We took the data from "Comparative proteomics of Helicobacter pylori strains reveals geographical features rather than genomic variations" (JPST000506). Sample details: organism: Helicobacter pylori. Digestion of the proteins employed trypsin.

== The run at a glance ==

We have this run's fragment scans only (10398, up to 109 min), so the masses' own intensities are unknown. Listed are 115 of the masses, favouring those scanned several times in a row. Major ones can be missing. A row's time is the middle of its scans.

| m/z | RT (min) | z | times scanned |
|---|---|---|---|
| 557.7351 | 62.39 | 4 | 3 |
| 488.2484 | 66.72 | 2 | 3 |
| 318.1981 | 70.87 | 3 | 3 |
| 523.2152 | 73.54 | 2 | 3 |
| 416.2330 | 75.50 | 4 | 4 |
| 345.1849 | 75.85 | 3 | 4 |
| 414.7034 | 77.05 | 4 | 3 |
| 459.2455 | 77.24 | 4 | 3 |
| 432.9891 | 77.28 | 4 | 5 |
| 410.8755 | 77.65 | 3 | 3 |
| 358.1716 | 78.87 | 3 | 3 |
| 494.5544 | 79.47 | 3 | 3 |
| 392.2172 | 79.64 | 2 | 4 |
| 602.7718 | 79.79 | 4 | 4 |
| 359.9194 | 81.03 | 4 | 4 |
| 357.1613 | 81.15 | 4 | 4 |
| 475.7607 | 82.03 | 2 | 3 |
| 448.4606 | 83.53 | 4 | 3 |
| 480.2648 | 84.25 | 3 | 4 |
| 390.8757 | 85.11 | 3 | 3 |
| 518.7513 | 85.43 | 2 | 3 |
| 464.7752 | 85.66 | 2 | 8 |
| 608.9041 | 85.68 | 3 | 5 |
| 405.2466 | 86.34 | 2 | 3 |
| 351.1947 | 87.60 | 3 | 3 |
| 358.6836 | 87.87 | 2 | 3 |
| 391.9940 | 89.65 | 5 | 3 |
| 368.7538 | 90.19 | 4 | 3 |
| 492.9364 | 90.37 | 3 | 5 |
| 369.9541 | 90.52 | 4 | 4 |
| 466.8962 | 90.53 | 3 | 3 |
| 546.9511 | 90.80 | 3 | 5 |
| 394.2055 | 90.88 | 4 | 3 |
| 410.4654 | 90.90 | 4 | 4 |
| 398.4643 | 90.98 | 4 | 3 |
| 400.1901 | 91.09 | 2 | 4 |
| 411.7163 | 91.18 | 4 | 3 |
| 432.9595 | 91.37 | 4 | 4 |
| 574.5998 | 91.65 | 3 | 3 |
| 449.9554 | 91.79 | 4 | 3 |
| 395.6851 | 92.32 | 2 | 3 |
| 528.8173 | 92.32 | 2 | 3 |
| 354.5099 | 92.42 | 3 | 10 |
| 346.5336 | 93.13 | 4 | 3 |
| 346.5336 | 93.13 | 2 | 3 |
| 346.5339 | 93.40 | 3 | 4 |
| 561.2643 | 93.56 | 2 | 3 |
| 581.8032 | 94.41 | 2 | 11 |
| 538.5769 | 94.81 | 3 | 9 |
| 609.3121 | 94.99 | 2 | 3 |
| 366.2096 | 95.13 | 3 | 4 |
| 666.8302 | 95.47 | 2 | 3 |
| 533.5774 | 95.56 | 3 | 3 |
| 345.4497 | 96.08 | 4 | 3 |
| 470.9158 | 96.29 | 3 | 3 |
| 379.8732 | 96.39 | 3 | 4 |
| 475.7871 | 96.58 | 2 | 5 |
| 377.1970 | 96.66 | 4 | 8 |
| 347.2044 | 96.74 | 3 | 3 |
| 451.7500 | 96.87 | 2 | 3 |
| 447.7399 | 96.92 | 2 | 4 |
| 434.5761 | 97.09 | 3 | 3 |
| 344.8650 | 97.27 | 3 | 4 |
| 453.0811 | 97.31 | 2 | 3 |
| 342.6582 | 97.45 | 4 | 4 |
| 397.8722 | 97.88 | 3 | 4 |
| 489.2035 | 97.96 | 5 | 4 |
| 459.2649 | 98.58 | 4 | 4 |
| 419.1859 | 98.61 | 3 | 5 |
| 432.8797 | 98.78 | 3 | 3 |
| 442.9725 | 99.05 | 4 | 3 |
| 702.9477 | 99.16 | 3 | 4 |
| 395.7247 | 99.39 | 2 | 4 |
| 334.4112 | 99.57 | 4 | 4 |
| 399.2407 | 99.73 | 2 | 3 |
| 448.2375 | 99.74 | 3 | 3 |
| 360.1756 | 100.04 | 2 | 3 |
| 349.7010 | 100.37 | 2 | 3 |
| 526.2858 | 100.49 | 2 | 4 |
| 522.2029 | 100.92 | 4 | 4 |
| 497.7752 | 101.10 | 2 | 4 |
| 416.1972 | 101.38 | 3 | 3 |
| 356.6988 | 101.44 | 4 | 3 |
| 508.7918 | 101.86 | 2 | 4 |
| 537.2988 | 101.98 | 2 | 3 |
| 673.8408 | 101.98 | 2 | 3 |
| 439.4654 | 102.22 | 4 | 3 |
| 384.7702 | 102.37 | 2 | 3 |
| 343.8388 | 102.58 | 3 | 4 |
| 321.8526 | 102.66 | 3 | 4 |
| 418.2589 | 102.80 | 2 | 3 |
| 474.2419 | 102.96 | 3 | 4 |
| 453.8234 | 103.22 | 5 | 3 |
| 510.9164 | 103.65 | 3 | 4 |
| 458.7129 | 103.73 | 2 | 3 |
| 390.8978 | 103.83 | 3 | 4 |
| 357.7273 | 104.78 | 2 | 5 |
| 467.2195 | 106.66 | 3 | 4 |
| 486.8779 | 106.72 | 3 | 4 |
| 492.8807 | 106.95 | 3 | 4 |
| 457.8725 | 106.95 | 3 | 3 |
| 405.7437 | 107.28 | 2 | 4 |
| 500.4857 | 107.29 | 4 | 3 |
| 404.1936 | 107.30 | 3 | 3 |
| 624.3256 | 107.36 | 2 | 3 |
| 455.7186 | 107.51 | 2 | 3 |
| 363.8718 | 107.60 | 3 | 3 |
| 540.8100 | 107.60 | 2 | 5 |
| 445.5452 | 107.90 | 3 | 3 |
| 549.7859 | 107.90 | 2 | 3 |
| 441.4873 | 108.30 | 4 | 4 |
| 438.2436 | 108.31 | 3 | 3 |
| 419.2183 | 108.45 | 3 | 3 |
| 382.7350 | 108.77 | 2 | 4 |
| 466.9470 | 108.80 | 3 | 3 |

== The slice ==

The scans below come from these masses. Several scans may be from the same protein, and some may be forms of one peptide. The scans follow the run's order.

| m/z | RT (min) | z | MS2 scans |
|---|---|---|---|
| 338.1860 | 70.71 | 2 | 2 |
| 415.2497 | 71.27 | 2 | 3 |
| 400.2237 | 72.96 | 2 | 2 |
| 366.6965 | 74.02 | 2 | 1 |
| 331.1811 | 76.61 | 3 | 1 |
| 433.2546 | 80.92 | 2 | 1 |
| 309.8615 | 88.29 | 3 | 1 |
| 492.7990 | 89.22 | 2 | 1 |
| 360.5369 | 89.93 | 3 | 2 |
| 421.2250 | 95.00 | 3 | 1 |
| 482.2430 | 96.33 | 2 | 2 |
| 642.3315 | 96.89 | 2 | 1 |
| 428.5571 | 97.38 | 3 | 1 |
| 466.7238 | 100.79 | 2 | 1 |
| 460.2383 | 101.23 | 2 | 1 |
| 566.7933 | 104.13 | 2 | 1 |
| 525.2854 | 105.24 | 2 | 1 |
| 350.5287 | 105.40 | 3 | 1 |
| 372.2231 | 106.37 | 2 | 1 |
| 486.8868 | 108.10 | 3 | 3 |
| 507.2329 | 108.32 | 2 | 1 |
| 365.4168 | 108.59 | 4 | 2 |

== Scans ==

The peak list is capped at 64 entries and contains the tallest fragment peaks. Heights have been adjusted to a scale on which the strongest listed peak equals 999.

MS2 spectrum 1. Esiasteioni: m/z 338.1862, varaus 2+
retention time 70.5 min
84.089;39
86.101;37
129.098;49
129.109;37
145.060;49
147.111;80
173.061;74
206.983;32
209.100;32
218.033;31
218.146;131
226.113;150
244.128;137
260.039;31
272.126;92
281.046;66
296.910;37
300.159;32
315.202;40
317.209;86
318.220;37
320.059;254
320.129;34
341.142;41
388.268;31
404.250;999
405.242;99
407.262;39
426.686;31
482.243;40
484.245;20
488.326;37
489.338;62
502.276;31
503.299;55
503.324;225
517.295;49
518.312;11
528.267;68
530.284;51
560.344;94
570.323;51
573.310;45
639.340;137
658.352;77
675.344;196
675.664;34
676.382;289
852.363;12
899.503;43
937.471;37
Likeliest peptide: DGVSVAK
Probability: 99%
Annotated peaks:
84.089;39 ?
86.101;37 ?
129.098;49 ?
129.109;37 ?
145.060;49 a2
147.111;80 y1
173.061;74 b2
206.983;32 ?
209.100;32 ?
218.033;31 ?
218.146;131 y2
226.113;150 ?
244.128;137 a3
260.039;31 ?
272.126;92 b3
281.046;66 ?
296.910;37 ?
300.159;32 ?
315.202;40 ?
317.209;86 y3
318.220;37 ?
320.059;254 ?
320.129;34 ?
341.142;41 b4-H2O
388.268;31 ?
404.250;999 y4
405.242;99 ?
407.262;39 ?
426.686;31 ?
482.243;40 ?
484.245;20 ?
488.326;37 ?
489.338;62 ?
502.276;31 ?
503.299;55 ?
503.324;225 y5
517.295;49 ?
518.312;11 ?
528.267;68 ?
530.284;51 ?
560.344;94 y6
570.323;51 ?
573.310;45 ?
639.340;137 ?
658.352;77 ?
675.344;196 ?
675.664;34 ?
676.382;289 ?
852.363;12 ?
899.503;43 ?
937.471;37 ?

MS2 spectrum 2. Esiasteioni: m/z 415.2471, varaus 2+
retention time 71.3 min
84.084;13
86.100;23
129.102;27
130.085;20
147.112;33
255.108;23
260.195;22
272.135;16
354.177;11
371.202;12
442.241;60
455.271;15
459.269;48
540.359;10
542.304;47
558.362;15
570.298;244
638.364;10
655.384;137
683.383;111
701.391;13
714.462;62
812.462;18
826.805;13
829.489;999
Likeliest peptide: DRVAQIK
Probability: 99%
Annotated peaks:
84.084;13 ?
86.100;23 ?
129.102;27 y1-H2O
130.085;20 y1-NH3
147.112;33 y1
255.108;23 b2-NH3
260.195;22 y2
272.135;16 b2
354.177;11 b3-NH3
371.202;12 b3
442.241;60 b4
455.271;15 RVAQ internal
459.269;48 ?
540.359;10 ?
542.304;47 a5
558.362;15 y5
570.298;244 b5
638.364;10 ?
655.384;137 a6
683.383;111 b6
701.391;13 ?
714.462;62 y6
812.462;18 ?
826.805;13 ?
829.489;999 parent

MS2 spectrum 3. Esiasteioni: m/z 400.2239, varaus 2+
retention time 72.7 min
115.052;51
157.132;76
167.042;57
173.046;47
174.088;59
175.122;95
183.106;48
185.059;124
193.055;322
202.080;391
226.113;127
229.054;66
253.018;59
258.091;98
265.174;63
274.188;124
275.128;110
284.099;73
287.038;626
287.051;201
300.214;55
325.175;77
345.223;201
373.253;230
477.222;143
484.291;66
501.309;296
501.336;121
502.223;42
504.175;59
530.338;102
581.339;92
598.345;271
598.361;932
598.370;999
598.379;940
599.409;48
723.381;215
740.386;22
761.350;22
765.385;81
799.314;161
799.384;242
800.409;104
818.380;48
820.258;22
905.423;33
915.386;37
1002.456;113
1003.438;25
Likeliest peptide: SNPQVVR
Probability: 99%
Annotated peaks:
115.052;51 ?
157.132;76 ?
167.042;57 ?
173.046;47 ?
174.088;59 a2
175.122;95 y1
183.106;48 ?
185.059;124 b2-NH3
193.055;322 ?
202.080;391 b2
226.113;127 ?
229.054;66 ?
253.018;59 ?
258.091;98 ?
265.174;63 ?
274.188;124 y2
275.128;110 ?
284.099;73 ?
287.038;626 ?
287.051;201 ?
300.214;55 ?
325.175;77 ?
345.223;201 ?
373.253;230 y3
477.222;143 ?
484.291;66 y4-NH3
501.309;296 y4
501.336;121 ?
502.223;42 ?
504.175;59 ?
530.338;102 ?
581.339;92 y5-NH3
598.345;271 ?
598.361;932 ?
598.370;999 y5
598.379;940 ?
599.409;48 ?
723.381;215 ?
740.386;22 ?
761.350;22 ?
765.385;81 ?
799.314;161 ?
799.384;242 ?
800.409;104 ?
818.380;48 ?
820.258;22 ?
905.423;33 ?
915.386;37 ?
1002.456;113 ?
1003.438;25 ?

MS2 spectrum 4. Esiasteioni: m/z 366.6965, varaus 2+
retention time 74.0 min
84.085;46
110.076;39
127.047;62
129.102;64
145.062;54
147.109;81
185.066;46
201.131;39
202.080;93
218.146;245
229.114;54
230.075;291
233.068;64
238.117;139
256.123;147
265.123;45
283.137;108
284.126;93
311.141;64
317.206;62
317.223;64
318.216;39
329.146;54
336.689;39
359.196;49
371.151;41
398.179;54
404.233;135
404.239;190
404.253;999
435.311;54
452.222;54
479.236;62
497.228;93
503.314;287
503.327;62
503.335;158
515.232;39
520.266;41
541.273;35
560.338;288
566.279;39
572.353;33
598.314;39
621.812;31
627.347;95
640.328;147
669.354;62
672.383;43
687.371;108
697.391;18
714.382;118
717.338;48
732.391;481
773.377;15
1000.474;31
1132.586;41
Against scan 1, this peptide measures about 57.02 Da heavier. Shared peaks include that scan's y1, y2, y4, y5 and y6. Moved by the same mass: that scan's b2 to 230.075, b3 to 329.146.
Likeliest peptide: [Carbamidomethyl]-DGVSVAK
Probability: 80%
Lower-ranked matches: D[Carbamidomethyl]GVSVAK 10%
Annotated peaks (top candidate):
84.085;46 ?
110.076;39 ?
127.047;62 ?
129.102;64 y1-H2O
145.062;54 a1
147.109;81 y1
185.066;46 ?
201.131;39 y2-NH3
202.080;93 a2
218.146;245 y2
229.114;54 ?
230.075;291 b2
233.068;64 ?
238.117;139 ?
256.123;147 ?
265.123;45 ?
283.137;108 ?
284.126;93 ?
311.141;64 b3-H2O
317.206;62 ?
317.223;64 y3
318.216;39 ?
329.146;54 b3
336.689;39 ?
359.196;49 ?
371.151;41 ?
398.179;54 b4-H2O
404.233;135 ?
404.239;190 ?
404.253;999 y4
435.311;54 ?
452.222;54 ?
479.236;62 ?
497.228;93 b5-H2O
503.314;287 y5
503.327;62 ?
503.335;158 ?
515.232;39 b5
520.266;41 ?
541.273;35 ?
560.338;288 y6
566.279;39 ?
572.353;33 ?
598.314;39 ?
621.812;31 ?
627.347;95 ?
640.328;147 ?
669.354;62 ?
672.383;43 ?
687.371;108 ?
697.391;18 ?
714.382;118 ?
717.338;48 ?
732.391;481 parent
773.377;15 ?
1000.474;31 ?
1132.586;41 ?

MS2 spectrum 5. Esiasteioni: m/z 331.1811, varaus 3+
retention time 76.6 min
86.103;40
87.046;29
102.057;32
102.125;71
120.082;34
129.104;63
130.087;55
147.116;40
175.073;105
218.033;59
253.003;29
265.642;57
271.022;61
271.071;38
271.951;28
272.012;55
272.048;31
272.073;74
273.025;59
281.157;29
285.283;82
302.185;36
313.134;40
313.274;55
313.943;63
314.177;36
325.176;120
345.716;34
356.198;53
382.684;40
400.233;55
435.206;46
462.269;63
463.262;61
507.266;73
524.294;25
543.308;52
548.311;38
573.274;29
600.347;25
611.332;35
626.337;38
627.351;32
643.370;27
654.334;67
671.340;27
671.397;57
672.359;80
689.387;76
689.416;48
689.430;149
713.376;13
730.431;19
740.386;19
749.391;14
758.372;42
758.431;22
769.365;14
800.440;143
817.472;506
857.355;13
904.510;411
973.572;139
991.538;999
Likeliest peptide: SSQARPAFK
Probability: 98%
Annotated peaks:
86.103;40 ?
87.046;29 ?
102.057;32 ?
102.125;71 ?
120.082;34 immonium F
129.104;63 y1-H2O
130.087;55 y1-NH3
147.116;40 y1
175.073;105 b2
218.033;59 ?
253.003;29 ?
265.642;57 b5^2
271.022;61 ?
271.071;38 ?
271.951;28 ?
272.012;55 ?
272.048;31 ?
272.073;74 ?
273.025;59 ?
281.157;29 ?
285.283;82 ?
302.185;36 ?
313.134;40 ?
313.274;55 ?
313.943;63 ?
314.177;36 ?
325.176;120 parent-H2O^3
345.716;34 ?
356.198;53 ?
382.684;40 ?
400.233;55 ?
435.206;46 ?
462.269;63 y4
463.262;61 ?
507.266;73 ?
524.294;25 ?
543.308;52 ?
548.311;38 ?
573.274;29 ?
600.347;25 ?
611.332;35 ?
626.337;38 ?
627.351;32 ?
643.370;27 ?
654.334;67 ?
671.340;27 ?
671.397;57 ?
672.359;80 ?
689.387;76 ?
689.416;48 y6
689.430;149 ?
713.376;13 ?
730.431;19 ?
740.386;19 ?
749.391;14 ?
758.372;42 ?
758.431;22 ?
769.365;14 ?
800.440;143 y7-NH3
817.472;506 y7
857.355;13 ?
904.510;411 y8
973.572;139 ?
991.538;999 parent

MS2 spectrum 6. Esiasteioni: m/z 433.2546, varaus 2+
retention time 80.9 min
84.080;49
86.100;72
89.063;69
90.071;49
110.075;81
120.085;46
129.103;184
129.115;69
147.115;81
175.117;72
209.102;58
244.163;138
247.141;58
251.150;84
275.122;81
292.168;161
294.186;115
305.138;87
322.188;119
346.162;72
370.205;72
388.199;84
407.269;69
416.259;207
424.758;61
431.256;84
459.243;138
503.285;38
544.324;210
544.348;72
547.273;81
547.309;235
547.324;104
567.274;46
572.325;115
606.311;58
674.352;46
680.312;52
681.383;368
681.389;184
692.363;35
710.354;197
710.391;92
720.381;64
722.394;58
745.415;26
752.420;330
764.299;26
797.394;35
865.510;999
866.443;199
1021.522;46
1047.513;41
Likeliest peptide: IAHHIFK
Probability: 99%
Annotated peaks:
84.080;49 immonium K-NH3
86.100;72 ?
89.063;69 ?
90.071;49 ?
110.075;81 ?
120.085;46 ?
129.103;184 y1-H2O
129.115;69 ?
147.115;81 y1
175.117;72 ?
209.102;58 ?
244.163;138 ?
247.141;58 ?
251.150;84 ?
275.122;81 ?
292.168;161 ?
294.186;115 y2
305.138;87 ?
322.188;119 b3
346.162;72 AHH internal
370.205;72 ?
388.199;84 ?
407.269;69 y3
416.259;207 ?
424.758;61 parent-NH3^2
431.256;84 a4
459.243;138 b4
503.285;38 ?
544.324;210 y4
544.348;72 ?
547.273;81 ?
547.309;235 ?
547.324;104 ?
567.274;46 ?
572.325;115 b5
606.311;58 ?
674.352;46 ?
680.312;52 ?
681.383;368 y5
681.389;184 ?
692.363;35 ?
710.354;197 ?
710.391;92 ?
720.381;64 ?
722.394;58 ?
745.415;26 ?
752.420;330 y6
764.299;26 ?
797.394;35 ?
865.510;999 parent
866.443;199 ?
1021.522;46 ?
1047.513;41 ?

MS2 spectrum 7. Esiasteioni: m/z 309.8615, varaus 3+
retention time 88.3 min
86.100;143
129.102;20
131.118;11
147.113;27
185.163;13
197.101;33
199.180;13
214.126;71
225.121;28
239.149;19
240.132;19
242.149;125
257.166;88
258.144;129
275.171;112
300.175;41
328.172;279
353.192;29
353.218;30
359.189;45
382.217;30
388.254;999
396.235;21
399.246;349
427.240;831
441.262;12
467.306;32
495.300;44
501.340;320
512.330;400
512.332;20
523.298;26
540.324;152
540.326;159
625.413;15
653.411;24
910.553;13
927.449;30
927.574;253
Likeliest peptide: GRNVLIQK
Probability: 99%
Annotated peaks:
86.100;143 ?
129.102;20 y1-H2O
131.118;11 ?
147.113;27 y1
185.163;13 ?
197.101;33 b2-NH3
199.180;13 ?
214.126;71 ?
225.121;28 ?
239.149;19 ?
240.132;19 ?
242.149;125 IQ internal
257.166;88 ?
258.144;129 y2-NH3
275.171;112 y2
300.175;41 a3
328.172;279 b3
353.192;29 ?
353.218;30 ?
359.189;45 ?
382.217;30 ?
388.254;999 y3
396.235;21 ?
399.246;349 a4
427.240;831 b4
441.262;12 ?
467.306;32 ?
495.300;44 ?
501.340;320 y4
512.330;400 a5
512.332;20 ?
523.298;26 b5-NH3
540.324;152 b5
540.326;159 ?
625.413;15 a6
653.411;24 b6
910.553;13 ?
927.449;30 ?
927.574;253 parent

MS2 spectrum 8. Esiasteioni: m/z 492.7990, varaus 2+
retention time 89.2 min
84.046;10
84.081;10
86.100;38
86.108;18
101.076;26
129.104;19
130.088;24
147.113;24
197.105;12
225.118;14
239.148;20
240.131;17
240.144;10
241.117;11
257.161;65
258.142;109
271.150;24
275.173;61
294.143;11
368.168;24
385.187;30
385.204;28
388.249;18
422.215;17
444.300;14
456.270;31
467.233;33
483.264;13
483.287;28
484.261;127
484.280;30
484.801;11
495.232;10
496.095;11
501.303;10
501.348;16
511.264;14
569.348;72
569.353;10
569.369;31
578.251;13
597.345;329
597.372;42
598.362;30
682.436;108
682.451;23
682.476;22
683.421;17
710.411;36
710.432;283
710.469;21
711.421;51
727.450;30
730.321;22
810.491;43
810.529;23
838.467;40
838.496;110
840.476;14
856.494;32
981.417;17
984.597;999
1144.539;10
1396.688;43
Compared with scan 7, the neutral mass is about 57.02 Da heavier. Shared peaks include scan 7's y1, y2, y3 and y4. Shifted by that mass: scan 7's b3 to 385.187, b4 to 484.261, b5 to 597.345, b6 to 710.432.
Likeliest peptide: [Carbamidomethyl]-GRNVLIQK
Probability: 65%
Annotated peaks:
84.046;10 immonium Q-NH3
84.081;10 immonium K-NH3
86.100;38 ?
86.108;18 ?
101.076;26 ?
129.104;19 y1-H2O
130.088;24 y1-NH3
147.113;24 y1
197.105;12 ?
225.118;14 ?
239.148;20 ?
240.131;17 ?
240.144;10 ?
241.117;11 ?
257.161;65 y2-H2O
258.142;109 y2-NH3
271.150;24 b2
275.173;61 y2
294.143;11 ?
368.168;24 b3-NH3
385.187;30 b3
385.204;28 ?
388.249;18 y3
422.215;17 ?
444.300;14 ?
456.270;31 a4
467.233;33 b4-NH3
483.264;13 ?
483.287;28 ?
484.261;127 b4
484.280;30 parent-NH3^2
484.801;11 ?
495.232;10 ?
496.095;11 ?
501.303;10 ?
501.348;16 y4
511.264;14 ?
569.348;72 ?
569.353;10 a5
569.369;31 ?
578.251;13 ?
597.345;329 b5
597.372;42 ?
598.362;30 ?
682.436;108 a6
682.451;23 ?
682.476;22 ?
683.421;17 ?
710.411;36 ?
710.432;283 b6
710.469;21 ?
711.421;51 ?
727.450;30 ?
730.321;22 ?
810.491;43 a7
810.529;23 ?
838.467;40 ?
838.496;110 b7
840.476;14 ?
856.494;32 ?
981.417;17 ?
984.597;999 parent
1144.539;10 ?
1396.688;43 ?

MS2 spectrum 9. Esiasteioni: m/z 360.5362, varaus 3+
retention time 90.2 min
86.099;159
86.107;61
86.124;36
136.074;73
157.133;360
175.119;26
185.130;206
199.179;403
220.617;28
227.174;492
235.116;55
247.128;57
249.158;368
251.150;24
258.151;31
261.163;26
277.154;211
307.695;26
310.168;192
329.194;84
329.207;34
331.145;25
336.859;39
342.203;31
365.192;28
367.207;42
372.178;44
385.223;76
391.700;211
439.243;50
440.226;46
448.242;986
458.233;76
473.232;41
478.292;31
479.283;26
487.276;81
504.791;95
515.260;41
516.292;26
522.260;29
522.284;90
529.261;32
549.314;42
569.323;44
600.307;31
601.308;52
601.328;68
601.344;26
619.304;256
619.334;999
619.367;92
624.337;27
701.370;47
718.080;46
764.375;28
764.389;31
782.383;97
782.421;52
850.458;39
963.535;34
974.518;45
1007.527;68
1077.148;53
Likeliest peptide: ALIYPHHTK
Probability: 99%
Annotated peaks:
86.099;159 ?
86.107;61 ?
86.124;36 ?
136.074;73 immonium Y
157.133;360 a2
175.119;26 ?
185.130;206 b2
199.179;403 LI-CO internal
220.617;28 ?
227.174;492 LI internal
235.116;55 PH internal
247.128;57 ?
249.158;368 IY-CO internal
251.150;24 ?
258.151;31 ?
261.163;26 ?
277.154;211 IY internal
307.695;26 ?
310.168;192 y5^2
329.194;84 ?
329.207;34 ?
331.145;25 ?
336.859;39 y8^3
342.203;31 ?
365.192;28 ?
367.207;42 y3-H2O
372.178;44 PHH internal
385.223;76 y3
391.700;211 y6^2
439.243;50 y7-H2O^2
440.226;46 ?
448.242;986 y7^2
458.233;76 b8-H2O^2
473.232;41 PHHT internal
478.292;31 ?
479.283;26 ?
487.276;81 ?
504.791;95 y8^2
515.260;41 ?
516.292;26 ?
522.260;29 ?
522.284;90 y4
529.261;32 ?
549.314;42 ?
569.323;44 ?
600.307;31 ?
601.308;52 ?
601.328;68 y5-H2O
601.344;26 ?
619.304;256 ?
619.334;999 y5
619.367;92 ?
624.337;27 ?
701.370;47 ?
718.080;46 ?
764.375;28 ?
764.389;31 y6-H2O
782.383;97 y6
782.421;52 ?
850.458;39 ?
963.535;34 ?
974.518;45 ?
1007.527;68 ?
1077.148;53 ?

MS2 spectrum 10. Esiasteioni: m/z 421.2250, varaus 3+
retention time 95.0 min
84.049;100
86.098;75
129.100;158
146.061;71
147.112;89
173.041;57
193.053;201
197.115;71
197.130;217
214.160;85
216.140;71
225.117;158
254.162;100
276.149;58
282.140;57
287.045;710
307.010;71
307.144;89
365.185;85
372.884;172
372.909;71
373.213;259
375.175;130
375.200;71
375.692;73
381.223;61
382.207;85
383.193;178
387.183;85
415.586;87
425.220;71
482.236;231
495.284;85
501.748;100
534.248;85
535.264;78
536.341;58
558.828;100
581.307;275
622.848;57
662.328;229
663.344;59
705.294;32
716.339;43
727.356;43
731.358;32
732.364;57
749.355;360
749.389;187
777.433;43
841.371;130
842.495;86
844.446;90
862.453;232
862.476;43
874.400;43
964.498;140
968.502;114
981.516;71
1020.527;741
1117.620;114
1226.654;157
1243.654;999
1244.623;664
Likeliest peptide: QLGTISKEEEK
Probability: 99%
Annotated peaks:
84.049;100 ?
86.098;75 immonium L/I
129.100;158 y1-H2O
146.061;71 ?
147.112;89 y1
173.041;57 ?
193.053;201 ?
197.115;71 ?
197.130;217 ?
214.160;85 a2
216.140;71 ?
225.117;158 b2-NH3
254.162;100 ?
276.149;58 y2
282.140;57 b3-NH3
287.045;710 ?
307.010;71 ?
307.144;89 ?
365.185;85 ?
372.884;172 ?
372.909;71 ?
373.213;259 ?
375.175;130 y6^2
375.200;71 ?
375.692;73 ?
381.223;61 ?
382.207;85 b4-H2O
383.193;178 b4-NH3
387.183;85 y3-H2O
415.586;87 ?
425.220;71 ?
482.236;231 y8^2
495.284;85 b5-H2O
501.748;100 y9-H2O^2
534.248;85 y4
535.264;78 ?
536.341;58 ?
558.828;100 ?
581.307;275 ?
622.848;57 ?
662.328;229 y5
663.344;59 ?
705.294;32 ?
716.339;43 ?
727.356;43 ?
731.358;32 y6-H2O
732.364;57 y6-NH3
749.355;360 y6
749.389;187 ?
777.433;43 ?
841.371;130 ?
842.495;86 ?
844.446;90 y7-H2O
862.453;232 y7
862.476;43 ?
874.400;43 ?
964.498;140 ?
968.502;114 b9-H2O
981.516;71 ?
1020.527;741 y9
1117.620;114 ?
1226.654;157 ?
1243.654;999 ?
1244.623;664 ?

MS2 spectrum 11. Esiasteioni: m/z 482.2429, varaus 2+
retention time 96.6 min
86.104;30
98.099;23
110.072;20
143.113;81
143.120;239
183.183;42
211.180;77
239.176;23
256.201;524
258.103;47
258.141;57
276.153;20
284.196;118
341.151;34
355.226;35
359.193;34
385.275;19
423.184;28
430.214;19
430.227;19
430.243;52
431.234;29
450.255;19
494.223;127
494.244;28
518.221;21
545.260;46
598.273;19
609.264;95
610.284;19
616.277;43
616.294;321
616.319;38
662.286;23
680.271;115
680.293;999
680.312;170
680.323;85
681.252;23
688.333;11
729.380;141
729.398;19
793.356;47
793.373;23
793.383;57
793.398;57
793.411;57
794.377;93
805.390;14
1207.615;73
Likeliest peptide: [Carbamidomethyl]-LIADAM[Oxidation]EK
Probability: 85%
Annotated peaks:
86.104;30 ?
98.099;23 ?
110.072;20 ?
143.113;81 ?
143.120;239 a1
183.183;42 ?
211.180;77 ?
239.176;23 ?
256.201;524 a2
258.103;47 ADA internal
258.141;57 y2-H2O
276.153;20 y2
284.196;118 b2
341.151;34 ?
355.226;35 b3
359.193;34 y3-CH4SO
385.275;19 ?
423.184;28 y3
430.214;19 ?
430.227;19 y4-CH4SO
430.243;52 ?
431.234;29 ?
450.255;19 ?
494.223;127 y4
494.244;28 ?
518.221;21 ?
545.260;46 y5-CH4SO
598.273;19 ?
609.264;95 y5
610.284;19 ?
616.277;43 ?
616.294;321 y6-CH4SO
616.319;38 ?
662.286;23 y6-H2O
680.271;115 ?
680.293;999 y6
680.312;170 ?
680.323;85 ?
681.252;23 ?
688.333;11 b6
729.380;141 y7-CH4SO
729.398;19 ?
793.356;47 ?
793.373;23 y7
793.383;57 ?
793.398;57 ?
793.411;57 ?
794.377;93 ?
805.390;14 ?
1207.615;73 ?

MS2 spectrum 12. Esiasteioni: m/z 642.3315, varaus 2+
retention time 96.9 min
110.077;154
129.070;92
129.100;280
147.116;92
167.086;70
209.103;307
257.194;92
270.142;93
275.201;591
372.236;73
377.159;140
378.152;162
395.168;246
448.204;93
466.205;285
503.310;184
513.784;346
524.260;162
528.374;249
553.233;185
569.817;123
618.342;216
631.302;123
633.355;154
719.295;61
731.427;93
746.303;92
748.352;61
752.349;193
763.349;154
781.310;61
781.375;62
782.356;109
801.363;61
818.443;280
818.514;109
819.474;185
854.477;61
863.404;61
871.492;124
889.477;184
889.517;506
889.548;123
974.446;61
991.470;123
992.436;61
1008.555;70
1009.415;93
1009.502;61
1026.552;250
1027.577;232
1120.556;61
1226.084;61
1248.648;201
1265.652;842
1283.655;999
Likeliest peptide: EQHASLDLDKK
Probability: 99%
Annotated peaks:
110.077;154 ?
129.070;92 ?
129.100;280 y1-H2O
147.116;92 y1
167.086;70 ?
209.103;307 HA internal
257.194;92 y2-H2O
270.142;93 ?
275.201;591 y2
372.236;73 y3-H2O
377.159;140 b3-H2O
378.152;162 b3-NH3
395.168;246 b3
448.204;93 b4-H2O
466.205;285 b4
503.310;184 y4
513.784;346 y9^2
524.260;162 ?
528.374;249 ?
553.233;185 b5
569.817;123 ?
618.342;216 y5
631.302;123 ?
633.355;154 ?
719.295;61 ?
731.427;93 y6
746.303;92 ?
748.352;61 ?
752.349;193 ?
763.349;154 b7-H2O
781.310;61 ?
781.375;62 b7
782.356;109 ?
801.363;61 ?
818.443;280 y7
818.514;109 ?
819.474;185 ?
854.477;61 ?
863.404;61 ?
871.492;124 y8-H2O
889.477;184 ?
889.517;506 y8
889.548;123 ?
974.446;61 ?
991.470;123 b9-H2O
992.436;61 b9-NH3
1008.555;70 y9-H2O
1009.415;93 ?
1009.502;61 y9-NH3
1026.552;250 y9
1027.577;232 ?
1120.556;61 b10-NH3
1226.084;61 ?
1248.648;201 ?
1265.652;842 ?
1283.655;999 parent

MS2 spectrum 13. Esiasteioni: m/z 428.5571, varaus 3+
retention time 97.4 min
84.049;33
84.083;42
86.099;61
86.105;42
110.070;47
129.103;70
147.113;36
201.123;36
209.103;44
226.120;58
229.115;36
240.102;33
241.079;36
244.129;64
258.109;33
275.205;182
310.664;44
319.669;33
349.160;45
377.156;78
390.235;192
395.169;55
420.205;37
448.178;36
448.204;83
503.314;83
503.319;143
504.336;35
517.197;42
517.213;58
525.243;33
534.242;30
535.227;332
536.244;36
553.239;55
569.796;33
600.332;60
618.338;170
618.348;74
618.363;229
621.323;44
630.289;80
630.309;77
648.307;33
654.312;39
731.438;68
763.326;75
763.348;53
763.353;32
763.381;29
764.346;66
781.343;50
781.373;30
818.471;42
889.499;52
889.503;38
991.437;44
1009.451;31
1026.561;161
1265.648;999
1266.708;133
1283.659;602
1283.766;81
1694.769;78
Same neutral mass as scan 12, at another charge and at about the same time. Shared peaks include that scan's b5, y1, y2, y4, y5, y6, y8 and y9.
Likeliest peptide: EQHASLDLDKK
Probability: 99%
Annotated peaks:
84.049;33 ?
84.083;42 immonium K-NH3
86.099;61 immonium L/I
86.105;42 ?
110.070;47 immonium H
129.103;70 y1-H2O
147.113;36 y1
201.123;36 ?
209.103;44 ?
226.120;58 ?
229.115;36 ?
240.102;33 b2-H2O
241.079;36 b2-NH3
244.129;64 ?
258.109;33 b2
275.205;182 y2
310.664;44 ?
319.669;33 ?
349.160;45 ?
377.156;78 b3-H2O
390.235;192 y3
395.169;55 b3
420.205;37 ?
448.178;36 ?
448.204;83 ?
503.314;83 ?
503.319;143 y4
504.336;35 ?
517.197;42 ?
517.213;58 ?
525.243;33 a5
534.242;30 ?
535.227;332 b5-H2O
536.244;36 ?
553.239;55 b5
569.796;33 ?
600.332;60 y5-H2O
618.338;170 ?
618.348;74 y5
618.363;229 ?
621.323;44 ?
630.289;80 ?
630.309;77 ?
648.307;33 b6-H2O
654.312;39 ?
731.438;68 y6
763.326;75 b7-H2O
763.348;53 ?
763.353;32 ?
763.381;29 ?
764.346;66 ?
781.343;50 b7
781.373;30 ?
818.471;42 y7
889.499;52 y8
889.503;38 ?
991.437;44 b9-H2O
1009.451;31 b9
1026.561;161 y9
1265.648;999 ?
1266.708;133 ?
1283.659;602 parent
1283.766;81 ?
1694.769;78 ?

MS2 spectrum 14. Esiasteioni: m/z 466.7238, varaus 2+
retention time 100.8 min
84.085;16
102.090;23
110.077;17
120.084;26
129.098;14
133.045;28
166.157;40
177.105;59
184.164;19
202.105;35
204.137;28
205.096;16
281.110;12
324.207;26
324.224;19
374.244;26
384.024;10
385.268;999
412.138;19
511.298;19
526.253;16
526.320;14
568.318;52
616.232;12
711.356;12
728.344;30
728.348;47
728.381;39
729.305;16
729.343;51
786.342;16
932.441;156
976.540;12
Likeliest peptide: GFC[Carbamidomethyl]GHGIGK
Probability: 99%
Annotated peaks:
84.085;16 ?
102.090;23 ?
110.077;17 ?
120.084;26 immonium F
129.098;14 ?
133.045;28 immonium C(cam)
166.157;40 ?
177.105;59 a2
184.164;19 ?
202.105;35 ?
204.137;28 y2
205.096;16 b2
281.110;12 ?
324.207;26 ?
324.224;19 ?
374.244;26 y4
384.024;10 ?
385.268;999 ?
412.138;19 ?
511.298;19 y5
526.253;16 ?
526.320;14 ?
568.318;52 y6
616.232;12 b6
711.356;12 ?
728.344;30 ?
728.348;47 y7
728.381;39 ?
729.305;16 b7
729.343;51 ?
786.342;16 b8
932.441;156 parent
976.540;12 ?

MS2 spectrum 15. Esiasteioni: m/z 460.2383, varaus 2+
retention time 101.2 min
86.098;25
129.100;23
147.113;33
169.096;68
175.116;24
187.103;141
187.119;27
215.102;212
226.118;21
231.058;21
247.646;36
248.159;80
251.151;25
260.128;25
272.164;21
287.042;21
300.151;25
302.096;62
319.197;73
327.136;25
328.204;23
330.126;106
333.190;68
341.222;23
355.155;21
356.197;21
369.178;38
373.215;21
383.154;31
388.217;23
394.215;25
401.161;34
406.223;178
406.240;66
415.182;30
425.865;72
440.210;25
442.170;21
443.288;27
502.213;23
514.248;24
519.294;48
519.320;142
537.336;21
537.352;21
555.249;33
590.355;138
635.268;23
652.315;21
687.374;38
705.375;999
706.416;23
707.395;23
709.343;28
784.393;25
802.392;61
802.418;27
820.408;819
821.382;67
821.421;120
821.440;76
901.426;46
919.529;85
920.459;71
Likeliest peptide: VDDALSATK
Probability: 99%
Annotated peaks:
86.098;25 immonium L/I
129.100;23 y1-H2O
147.113;33 y1
169.096;68 ?
175.116;24 ?
187.103;141 a2
187.119;27 ?
215.102;212 b2
226.118;21 ?
231.058;21 DD internal
247.646;36 ?
248.159;80 y2
251.151;25 y5-H2O^2
260.128;25 SAT internal
272.164;21 ALS internal
287.042;21 ?
300.151;25 DAL internal
302.096;62 DDA internal
319.197;73 y3
327.136;25 ?
328.204;23 ?
330.126;106 b3
333.190;68 ?
341.222;23 ?
355.155;21 ?
356.197;21 ?
369.178;38 ?
373.215;21 ?
383.154;31 b4-H2O
388.217;23 y4-H2O
394.215;25 ?
401.161;34 b4
406.223;178 y4
406.240;66 ?
415.182;30 DDAL internal
425.865;72 ?
440.210;25 ?
442.170;21 ?
443.288;27 ?
502.213;23 ?
514.248;24 b5
519.294;48 ?
519.320;142 y5
537.336;21 ?
537.352;21 ?
555.249;33 ?
590.355;138 y6
635.268;23 ?
652.315;21 ?
687.374;38 y7-H2O
705.375;999 y7
706.416;23 ?
707.395;23 ?
709.343;28 ?
784.393;25 ?
802.392;61 y8-H2O
802.418;27 ?
820.408;819 y8
821.382;67 ?
821.421;120 y8 M+1
821.440;76 ?
901.426;46 ?
919.529;85 ?
920.459;71 ?

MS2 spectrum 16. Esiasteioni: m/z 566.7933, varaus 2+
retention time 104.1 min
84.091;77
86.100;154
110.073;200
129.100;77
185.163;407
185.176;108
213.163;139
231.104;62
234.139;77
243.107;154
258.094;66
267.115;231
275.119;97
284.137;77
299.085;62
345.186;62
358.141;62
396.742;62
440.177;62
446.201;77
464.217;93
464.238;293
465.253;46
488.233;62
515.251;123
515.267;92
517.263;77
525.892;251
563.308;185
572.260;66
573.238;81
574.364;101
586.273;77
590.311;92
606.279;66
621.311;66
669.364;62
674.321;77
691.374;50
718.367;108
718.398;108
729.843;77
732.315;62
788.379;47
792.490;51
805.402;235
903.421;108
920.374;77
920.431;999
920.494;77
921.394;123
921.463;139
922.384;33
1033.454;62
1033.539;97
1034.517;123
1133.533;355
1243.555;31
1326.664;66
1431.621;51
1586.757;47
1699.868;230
Likeliest peptide: VLDNQVTESK
Probability: 99%
Annotated peaks:
84.091;77 ?
86.100;154 immonium L/I
110.073;200 ?
129.100;77 ?
185.163;407 a2
185.176;108 ?
213.163;139 b2
231.104;62 ?
234.139;77 y2
243.107;154 ?
258.094;66 ?
267.115;231 ?
275.119;97 ?
284.137;77 ?
299.085;62 ?
345.186;62 y3-H2O
358.141;62 DNQ internal
396.742;62 ?
440.177;62 ?
446.201;77 ?
464.217;93 ?
464.238;293 y4
465.253;46 ?
488.233;62 ?
515.251;123 ?
515.267;92 ?
517.263;77 y9^2
525.892;251 ?
563.308;185 y5
572.260;66 ?
573.238;81 ?
574.364;101 ?
586.273;77 ?
590.311;92 ?
606.279;66 ?
621.311;66 ?
669.364;62 b6
674.321;77 y6-NH3
691.374;50 y6
718.367;108 ?
718.398;108 ?
729.843;77 ?
732.315;62 ?
788.379;47 y7-NH3
792.490;51 ?
805.402;235 y7
903.421;108 y8-NH3
920.374;77 ?
920.431;999 y8
920.494;77 ?
921.394;123 ?
921.463;139 ?
922.384;33 ?
1033.454;62 ?
1033.539;97 y9
1034.517;123 ?
1133.533;355 ?
1243.555;31 ?
1326.664;66 ?
1431.621;51 ?
1586.757;47 ?
1699.868;230 ?

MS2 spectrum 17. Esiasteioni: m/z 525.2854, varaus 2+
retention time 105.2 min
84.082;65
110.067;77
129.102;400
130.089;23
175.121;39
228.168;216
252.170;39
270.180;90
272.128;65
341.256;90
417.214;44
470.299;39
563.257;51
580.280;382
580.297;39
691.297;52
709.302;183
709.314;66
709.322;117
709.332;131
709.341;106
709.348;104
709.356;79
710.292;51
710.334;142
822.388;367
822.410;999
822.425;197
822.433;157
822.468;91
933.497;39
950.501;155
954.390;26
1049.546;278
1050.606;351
Likeliest peptide: VKIEYQNR
Probability: 90%
Annotated peaks:
84.082;65 immonium K-NH3
110.067;77 ?
129.102;400 ?
130.089;23 ?
175.121;39 y1
228.168;216 b2
252.170;39 ?
270.180;90 ?
272.128;65 y2-NH3
341.256;90 b3
417.214;44 y3
470.299;39 b4
563.257;51 y4-NH3
580.280;382 y4
580.297;39 ?
691.297;52 y5-H2O
709.302;183 ?
709.314;66 ?
709.322;117 y5
709.332;131 ?
709.341;106 ?
709.348;104 ?
709.356;79 ?
710.292;51 ?
710.334;142 ?
822.388;367 ?
822.410;999 y6
822.425;197 ?
822.433;157 ?
822.468;91 ?
933.497;39 y7-NH3
950.501;155 y7
954.390;26 ?
1049.546;278 ?
1050.606;351 ?

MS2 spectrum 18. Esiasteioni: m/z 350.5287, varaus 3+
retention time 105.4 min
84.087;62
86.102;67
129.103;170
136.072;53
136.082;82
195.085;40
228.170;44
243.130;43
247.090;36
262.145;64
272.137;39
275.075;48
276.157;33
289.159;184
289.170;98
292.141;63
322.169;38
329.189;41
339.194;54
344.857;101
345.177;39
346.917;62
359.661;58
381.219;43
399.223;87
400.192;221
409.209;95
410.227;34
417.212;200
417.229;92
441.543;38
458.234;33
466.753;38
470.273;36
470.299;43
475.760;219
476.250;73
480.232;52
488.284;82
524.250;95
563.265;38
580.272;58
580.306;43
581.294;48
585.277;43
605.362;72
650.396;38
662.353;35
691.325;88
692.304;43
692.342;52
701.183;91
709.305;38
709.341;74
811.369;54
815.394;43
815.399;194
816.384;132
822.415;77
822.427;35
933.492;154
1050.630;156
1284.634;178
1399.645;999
Same neutral mass as scan 17, in a different charge state and at about the same time. The peaks in common include scan 17's b2, b4, y4 and y6.
Likeliest peptide: VKIEYQNR
Probability: 99%
Annotated peaks:
84.087;62 ?
86.102;67 ?
129.103;170 ?
136.072;53 ?
136.082;82 ?
195.085;40 ?
228.170;44 b2
243.130;43 ?
247.090;36 ?
262.145;64 ?
272.137;39 y2-NH3
275.075;48 ?
276.157;33 ?
289.159;184 y2
289.170;98 ?
292.141;63 ?
322.169;38 ?
329.189;41 ?
339.194;54 ?
344.857;101 parent-NH3^3
345.177;39 ?
346.917;62 ?
359.661;58 ?
381.219;43 b6^2
399.223;87 ?
400.192;221 y3-NH3
409.209;95 ?
410.227;34 ?
417.212;200 ?
417.229;92 y3
441.543;38 ?
458.234;33 ?
466.753;38 y7-H2O^2
470.273;36 ?
470.299;43 b4
475.760;219 y7^2
476.250;73 ?
480.232;52 ?
488.284;82 ?
524.250;95 ?
563.265;38 y4-NH3
580.272;58 y4
580.306;43 ?
581.294;48 ?
585.277;43 ?
605.362;72 ?
650.396;38 ?
662.353;35 ?
691.325;88 y5-H2O
692.304;43 y5-NH3
692.342;52 ?
701.183;91 ?
709.305;38 ?
709.341;74 y5
811.369;54 ?
815.394;43 ?
815.399;194 ?
816.384;132 ?
822.415;77 y6
822.427;35 ?
933.492;154 y7-NH3
1050.630;156 ?
1284.634;178 ?
1399.645;999 ?

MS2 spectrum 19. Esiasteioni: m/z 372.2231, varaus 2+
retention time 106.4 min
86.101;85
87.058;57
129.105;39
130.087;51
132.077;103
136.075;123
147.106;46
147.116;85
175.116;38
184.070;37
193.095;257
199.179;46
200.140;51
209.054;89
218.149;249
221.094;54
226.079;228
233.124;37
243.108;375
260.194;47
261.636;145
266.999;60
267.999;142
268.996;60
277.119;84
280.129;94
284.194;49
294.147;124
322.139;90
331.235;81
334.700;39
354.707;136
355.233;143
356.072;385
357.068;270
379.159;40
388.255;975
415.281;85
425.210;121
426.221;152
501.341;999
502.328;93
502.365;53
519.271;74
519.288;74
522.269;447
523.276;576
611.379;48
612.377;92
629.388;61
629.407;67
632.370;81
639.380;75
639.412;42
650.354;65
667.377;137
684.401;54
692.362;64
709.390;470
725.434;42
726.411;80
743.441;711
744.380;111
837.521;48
Likeliest peptide: NQLGLAK
Probability: 99%
Annotated peaks:
86.101;85 ?
87.058;57 a1
129.105;39 y1-H2O
130.087;51 y1-NH3
132.077;103 ?
136.075;123 ?
147.106;46 ?
147.116;85 y1
175.116;38 ?
184.070;37 ?
193.095;257 ?
199.179;46 ?
200.140;51 y2-H2O
209.054;89 ?
218.149;249 y2
221.094;54 ?
226.079;228 b2-NH3
233.124;37 ?
243.108;375 b2
260.194;47 ?
261.636;145 ?
266.999;60 ?
267.999;142 ?
268.996;60 ?
277.119;84 ?
280.129;94 ?
284.194;49 LGL internal
294.147;124 ?
322.139;90 ?
331.235;81 y3
334.700;39 ?
354.707;136 ?
355.233;143 LGLA internal
356.072;385 ?
357.068;270 ?
379.159;40 ?
388.255;975 y4
415.281;85 ?
425.210;121 ?
426.221;152 ?
501.341;999 y5
502.328;93 ?
502.365;53 ?
519.271;74 ?
519.288;74 ?
522.269;447 ?
523.276;576 ?
611.379;48 ?
612.377;92 y6-NH3
629.388;61 ?
629.407;67 y6
632.370;81 ?
639.380;75 ?
639.412;42 ?
650.354;65 ?
667.377;137 ?
684.401;54 ?
692.362;64 ?
709.390;470 ?
725.434;42 ?
726.411;80 ?
743.441;711 parent
744.380;111 ?
837.521;48 ?

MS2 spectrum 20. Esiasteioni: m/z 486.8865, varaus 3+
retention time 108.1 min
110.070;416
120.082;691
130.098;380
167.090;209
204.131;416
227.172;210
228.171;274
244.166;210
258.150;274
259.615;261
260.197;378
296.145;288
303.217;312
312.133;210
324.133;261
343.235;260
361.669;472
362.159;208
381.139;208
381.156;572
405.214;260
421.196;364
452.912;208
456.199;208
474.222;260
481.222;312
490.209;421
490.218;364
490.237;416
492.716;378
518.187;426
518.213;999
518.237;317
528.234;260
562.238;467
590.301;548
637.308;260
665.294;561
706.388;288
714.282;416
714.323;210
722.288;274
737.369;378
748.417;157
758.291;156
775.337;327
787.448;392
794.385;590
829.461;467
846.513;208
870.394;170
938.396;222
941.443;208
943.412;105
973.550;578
Likeliest peptide: [Carbamidomethyl]-HEGHFGFNASNGK
Probability: 60%
Lower-ranked matches: H[Carbamidomethyl]EGHFGFNASNGK 10%
Annotated peaks (top candidate):
110.070;416 immonium H
120.082;691 immonium F
130.098;380 ?
167.090;209 a1
204.131;416 y2
227.172;210 ?
228.171;274 ?
244.166;210 ?
258.150;274 ?
259.615;261 b4^2
260.197;378 ?
296.145;288 a2
303.217;312 ?
312.133;210 ?
324.133;261 b2
343.235;260 ?
361.669;472 b6^2
362.159;208 ?
381.139;208 ?
381.156;572 b3
405.214;260 y4
421.196;364 ?
452.912;208 ?
456.199;208 ?
474.222;260 ?
481.222;312 parent-NH3^3
490.209;421 ?
490.218;364 a4
490.237;416 ?
492.716;378 ?
518.187;426 ?
518.213;999 b4
518.237;317 ?
528.234;260 ?
562.238;467 b10-H2O^2
590.301;548 y6
637.308;260 ?
665.294;561 b5
706.388;288 ?
714.282;416 ?
714.323;210 ?
722.288;274 b6
737.369;378 y7
748.417;157 ?
758.291;156 ?
775.337;327 ?
787.448;392 ?
794.385;590 y8
829.461;467 ?
846.513;208 ?
870.394;170 ?
938.396;222 ?
941.443;208 y9
943.412;105 ?
973.550;578 ?

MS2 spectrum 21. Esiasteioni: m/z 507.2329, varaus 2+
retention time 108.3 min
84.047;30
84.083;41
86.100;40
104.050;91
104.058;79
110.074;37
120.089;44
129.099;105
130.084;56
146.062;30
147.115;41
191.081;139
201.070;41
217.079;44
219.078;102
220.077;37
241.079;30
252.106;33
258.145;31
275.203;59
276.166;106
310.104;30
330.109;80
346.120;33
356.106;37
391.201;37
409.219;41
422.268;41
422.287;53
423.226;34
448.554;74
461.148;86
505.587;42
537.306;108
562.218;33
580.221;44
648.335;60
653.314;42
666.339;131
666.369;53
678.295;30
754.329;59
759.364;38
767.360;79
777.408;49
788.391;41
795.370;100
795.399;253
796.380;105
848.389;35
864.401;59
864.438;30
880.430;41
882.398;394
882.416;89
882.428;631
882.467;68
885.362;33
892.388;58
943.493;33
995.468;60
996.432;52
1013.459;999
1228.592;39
Likeliest peptide: MSEEDFKK
Probability: 99%
Annotated peaks:
84.047;30 ?
84.083;41 immonium K-NH3
86.100;40 ?
104.050;91 immonium M
104.058;79 ?
110.074;37 ?
120.089;44 ?
129.099;105 y1-H2O
130.084;56 y1-NH3
146.062;30 ?
147.115;41 y1
191.081;139 a2
201.070;41 b2-H2O
217.079;44 ?
219.078;102 b2
220.077;37 b2 M+1
241.079;30 ?
252.106;33 ?
258.145;31 ?
275.203;59 y2
276.166;106 ?
310.104;30 ?
330.109;80 b3-H2O
346.120;33 SEE internal
356.106;37 ?
391.201;37 DFK internal
409.219;41 ?
422.268;41 y3
422.287;53 ?
423.226;34 ?
448.554;74 ?
461.148;86 SEED internal
505.587;42 ?
537.306;108 y4
562.218;33 ?
580.221;44 ?
648.335;60 y5-H2O
653.314;42 ?
666.339;131 y5
666.369;53 ?
678.295;30 ?
754.329;59 ?
759.364;38 ?
767.360;79 ?
777.408;49 y6-H2O
788.391;41 ?
795.370;100 ?
795.399;253 y6
796.380;105 ?
848.389;35 ?
864.401;59 y7-H2O
864.438;30 ?
880.430;41 ?
882.398;394 ?
882.416;89 y7
882.428;631 ?
882.467;68 ?
885.362;33 ?
892.388;58 ?
943.493;33 ?
995.468;60 ?
996.432;52 ?
1013.459;999 parent
1228.592;39 ?

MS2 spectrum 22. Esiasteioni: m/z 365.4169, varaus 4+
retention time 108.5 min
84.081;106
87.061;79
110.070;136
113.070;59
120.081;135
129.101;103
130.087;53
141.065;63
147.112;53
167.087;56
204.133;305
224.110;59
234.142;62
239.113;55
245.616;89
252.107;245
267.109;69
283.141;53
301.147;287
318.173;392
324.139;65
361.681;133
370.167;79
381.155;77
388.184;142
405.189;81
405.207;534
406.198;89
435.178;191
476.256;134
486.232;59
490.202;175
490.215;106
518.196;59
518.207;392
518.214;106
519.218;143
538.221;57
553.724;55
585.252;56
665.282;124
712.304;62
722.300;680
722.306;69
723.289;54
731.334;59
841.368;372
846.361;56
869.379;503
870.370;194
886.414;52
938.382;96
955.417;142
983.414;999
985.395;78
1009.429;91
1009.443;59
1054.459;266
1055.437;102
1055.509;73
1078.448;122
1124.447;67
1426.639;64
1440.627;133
Likeliest peptide: [Carbamidomethyl]-HEGHFGFNASNGK
Probability: 45%
Lower-ranked matches: HEGH[Carbamidomethyl]FGFNASNGK 15%; H[Carbamidomethyl]EGHFGFNASNGK 10%
Annotated peaks (top candidate):
84.081;106 immonium K-NH3
87.061;79 ?
110.070;136 immonium H
113.070;59 ?
120.081;135 immonium F
129.101;103 y1-H2O
130.087;53 y1-NH3
141.065;63 ?
147.112;53 y1
167.087;56 a1
204.133;305 y2
224.110;59 ?
234.142;62 ?
239.113;55 ?
245.616;89 ?
252.107;245 ?
267.109;69 ?
283.141;53 ?
301.147;287 y3-NH3
318.173;392 y3
324.139;65 b2
361.681;133 ?
370.167;79 ?
381.155;77 b3
388.184;142 y4-NH3
405.189;81 ?
405.207;534 y4
406.198;89 ?
435.178;191 b7^2
476.256;134 y5
486.232;59 ?
490.202;175 ?
490.215;106 a4
518.196;59 ?
518.207;392 ?
518.214;106 b4
519.218;143 b9-NH3^2
538.221;57 ?
553.724;55 ?
585.252;56 ?
665.282;124 b5
712.304;62 ?
722.300;680 b6
722.306;69 ?
723.289;54 ?
731.334;59 ?
841.368;372 a7
846.361;56 ?
869.379;503 b7
870.370;194 b7 M+1
886.414;52 ?
938.382;96 ?
955.417;142 a8
983.414;999 b8
985.395;78 ?
1009.429;91 ?
1009.443;59 ?
1054.459;266 b9
1055.437;102 ?
1055.509;73 ?
1078.448;122 ?
1124.447;67 b10-NH3
1426.639;64 ?
1440.627;133 ?

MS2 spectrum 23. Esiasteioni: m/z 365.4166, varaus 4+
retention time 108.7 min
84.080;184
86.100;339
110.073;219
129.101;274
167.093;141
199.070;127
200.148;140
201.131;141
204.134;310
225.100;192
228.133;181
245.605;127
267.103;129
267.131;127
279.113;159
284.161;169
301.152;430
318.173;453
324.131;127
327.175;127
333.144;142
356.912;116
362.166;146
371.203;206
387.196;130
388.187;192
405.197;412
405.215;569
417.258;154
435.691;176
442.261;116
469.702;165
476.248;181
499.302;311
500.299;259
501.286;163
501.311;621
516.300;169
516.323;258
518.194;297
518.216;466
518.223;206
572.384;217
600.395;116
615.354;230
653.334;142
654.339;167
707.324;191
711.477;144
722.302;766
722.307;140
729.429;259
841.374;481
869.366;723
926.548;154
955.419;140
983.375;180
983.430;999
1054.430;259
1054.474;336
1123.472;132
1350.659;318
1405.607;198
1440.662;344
Likeliest peptide: [Carbamidomethyl]-HEGHFGFNASNGK
Probability: 35%
Lower-ranked matches: HEGH[Carbamidomethyl]FGFNASNGK 25%; H[Carbamidomethyl]EGHFGFNASNGK 15%
Annotated peaks (top candidate):
84.080;184 immonium K-NH3
86.100;339 ?
110.073;219 immonium H
129.101;274 y1-H2O
167.093;141 a1
199.070;127 ?
200.148;140 ?
201.131;141 ?
204.134;310 y2
225.100;192 ?
228.133;181 ?
245.605;127 ?
267.103;129 ?
267.131;127 ?
279.113;159 ?
284.161;169 ?
301.152;430 y3-NH3
318.173;453 y3
324.131;127 b2
327.175;127 ?
333.144;142 b5^2
356.912;116 ?
362.166;146 ?
371.203;206 ?
387.196;130 y4-H2O
388.187;192 y4-NH3
405.197;412 ?
405.215;569 y4
417.258;154 ?
435.691;176 ?
442.261;116 ?
469.702;165 ?
476.248;181 y5
499.302;311 ?
500.299;259 ?
501.286;163 ?
501.311;621 ?
516.300;169 ?
516.323;258 ?
518.194;297 ?
518.216;466 b4
518.223;206 ?
572.384;217 ?
600.395;116 ?
615.354;230 ?
653.334;142 ?
654.339;167 ?
707.324;191 ?
711.477;144 ?
722.302;766 b6
722.307;140 ?
729.429;259 ?
841.374;481 a7
869.366;723 b7
926.548;154 ?
955.419;140 a8
983.375;180 ?
983.430;999 b8
1054.430;259 b9
1054.474;336 ?
1123.472;132 b10-H2O
1350.659;318 ?
1405.607;198 ?
1440.662;344 ?

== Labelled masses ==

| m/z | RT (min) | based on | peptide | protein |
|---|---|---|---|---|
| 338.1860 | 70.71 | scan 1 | DGVSVAK | groEL |
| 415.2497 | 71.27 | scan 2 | DRVAQIK | groEL |
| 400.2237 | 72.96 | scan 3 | SNPQVVR | rpsD |
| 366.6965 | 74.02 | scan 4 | [Carbamidomethyl]-DGVSVAK (site uncertain) | groEL |
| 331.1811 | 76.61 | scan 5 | SSQARPAFK | a variant or close relative of map |
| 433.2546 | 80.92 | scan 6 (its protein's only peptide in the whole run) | IAHHIFK | Restriction endonuclease (A0A2A6XFU4) (rests on one peptide) |
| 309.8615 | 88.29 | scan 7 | GRNVLIQK | groEL |
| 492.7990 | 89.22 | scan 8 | [Carbamidomethyl]-GRNVLIQK (uncertain) | groEL, if the peptide is right |
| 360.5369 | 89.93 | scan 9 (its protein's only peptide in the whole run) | ALIYPHHTK | carA (rests on one peptide) |
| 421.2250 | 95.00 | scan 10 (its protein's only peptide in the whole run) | QLGTISKEEEK | a variant or close relative of glmS (rests on one peptide) |
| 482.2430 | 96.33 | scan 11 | [Carbamidomethyl]-LIADAM[Oxidation]EK | groEL |
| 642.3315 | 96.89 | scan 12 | EQHASLDLDKK | rplI (or a close relative) |
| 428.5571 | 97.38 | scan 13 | EQHASLDLDKK | rplI (or a close relative) |
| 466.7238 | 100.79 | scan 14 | GFC[Carbamidomethyl]GHGIGK | map |
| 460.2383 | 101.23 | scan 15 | VDDALSATK | groEL |
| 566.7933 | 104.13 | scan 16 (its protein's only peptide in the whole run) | VLDNQVTESK | mqnE (rests on one peptide) |
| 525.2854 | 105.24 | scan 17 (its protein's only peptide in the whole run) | VKIEYQNR | def (rests on one peptide) |
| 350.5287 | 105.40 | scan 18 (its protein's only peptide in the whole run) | VKIEYQNR | def (rests on one peptide) |
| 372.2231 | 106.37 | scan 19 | NQLGLAK | Insulinase family protein (A0AAE7TSN3) |
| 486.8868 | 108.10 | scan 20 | [Carbamidomethyl]-HEGHFGFNASNGK (uncertain) | groEL, if the peptide is right |
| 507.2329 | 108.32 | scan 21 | MSEEDFKK | DUF1104 domain-containing protein (A0A377RZQ2) |
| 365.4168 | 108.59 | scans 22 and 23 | [Carbamidomethyl]-HEGHFGFNASNGK (only a guess) | groEL, if the peptide is right |

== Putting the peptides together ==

- Scans 1, 2, 4, 7, 11 and 15: 5 peptides of Chaperonin GroEL (groEL, P42383). These scans cover residues 34-41, 51-57, 160-167, 343-349 and 395-403 of its 546 residues. Scans 8, 20, 22 and 23 may belong here too.
- Scans 5 and 14: 2 peptides of Methionine aminopeptidase (map, Q9ZJT0) or of its close relatives.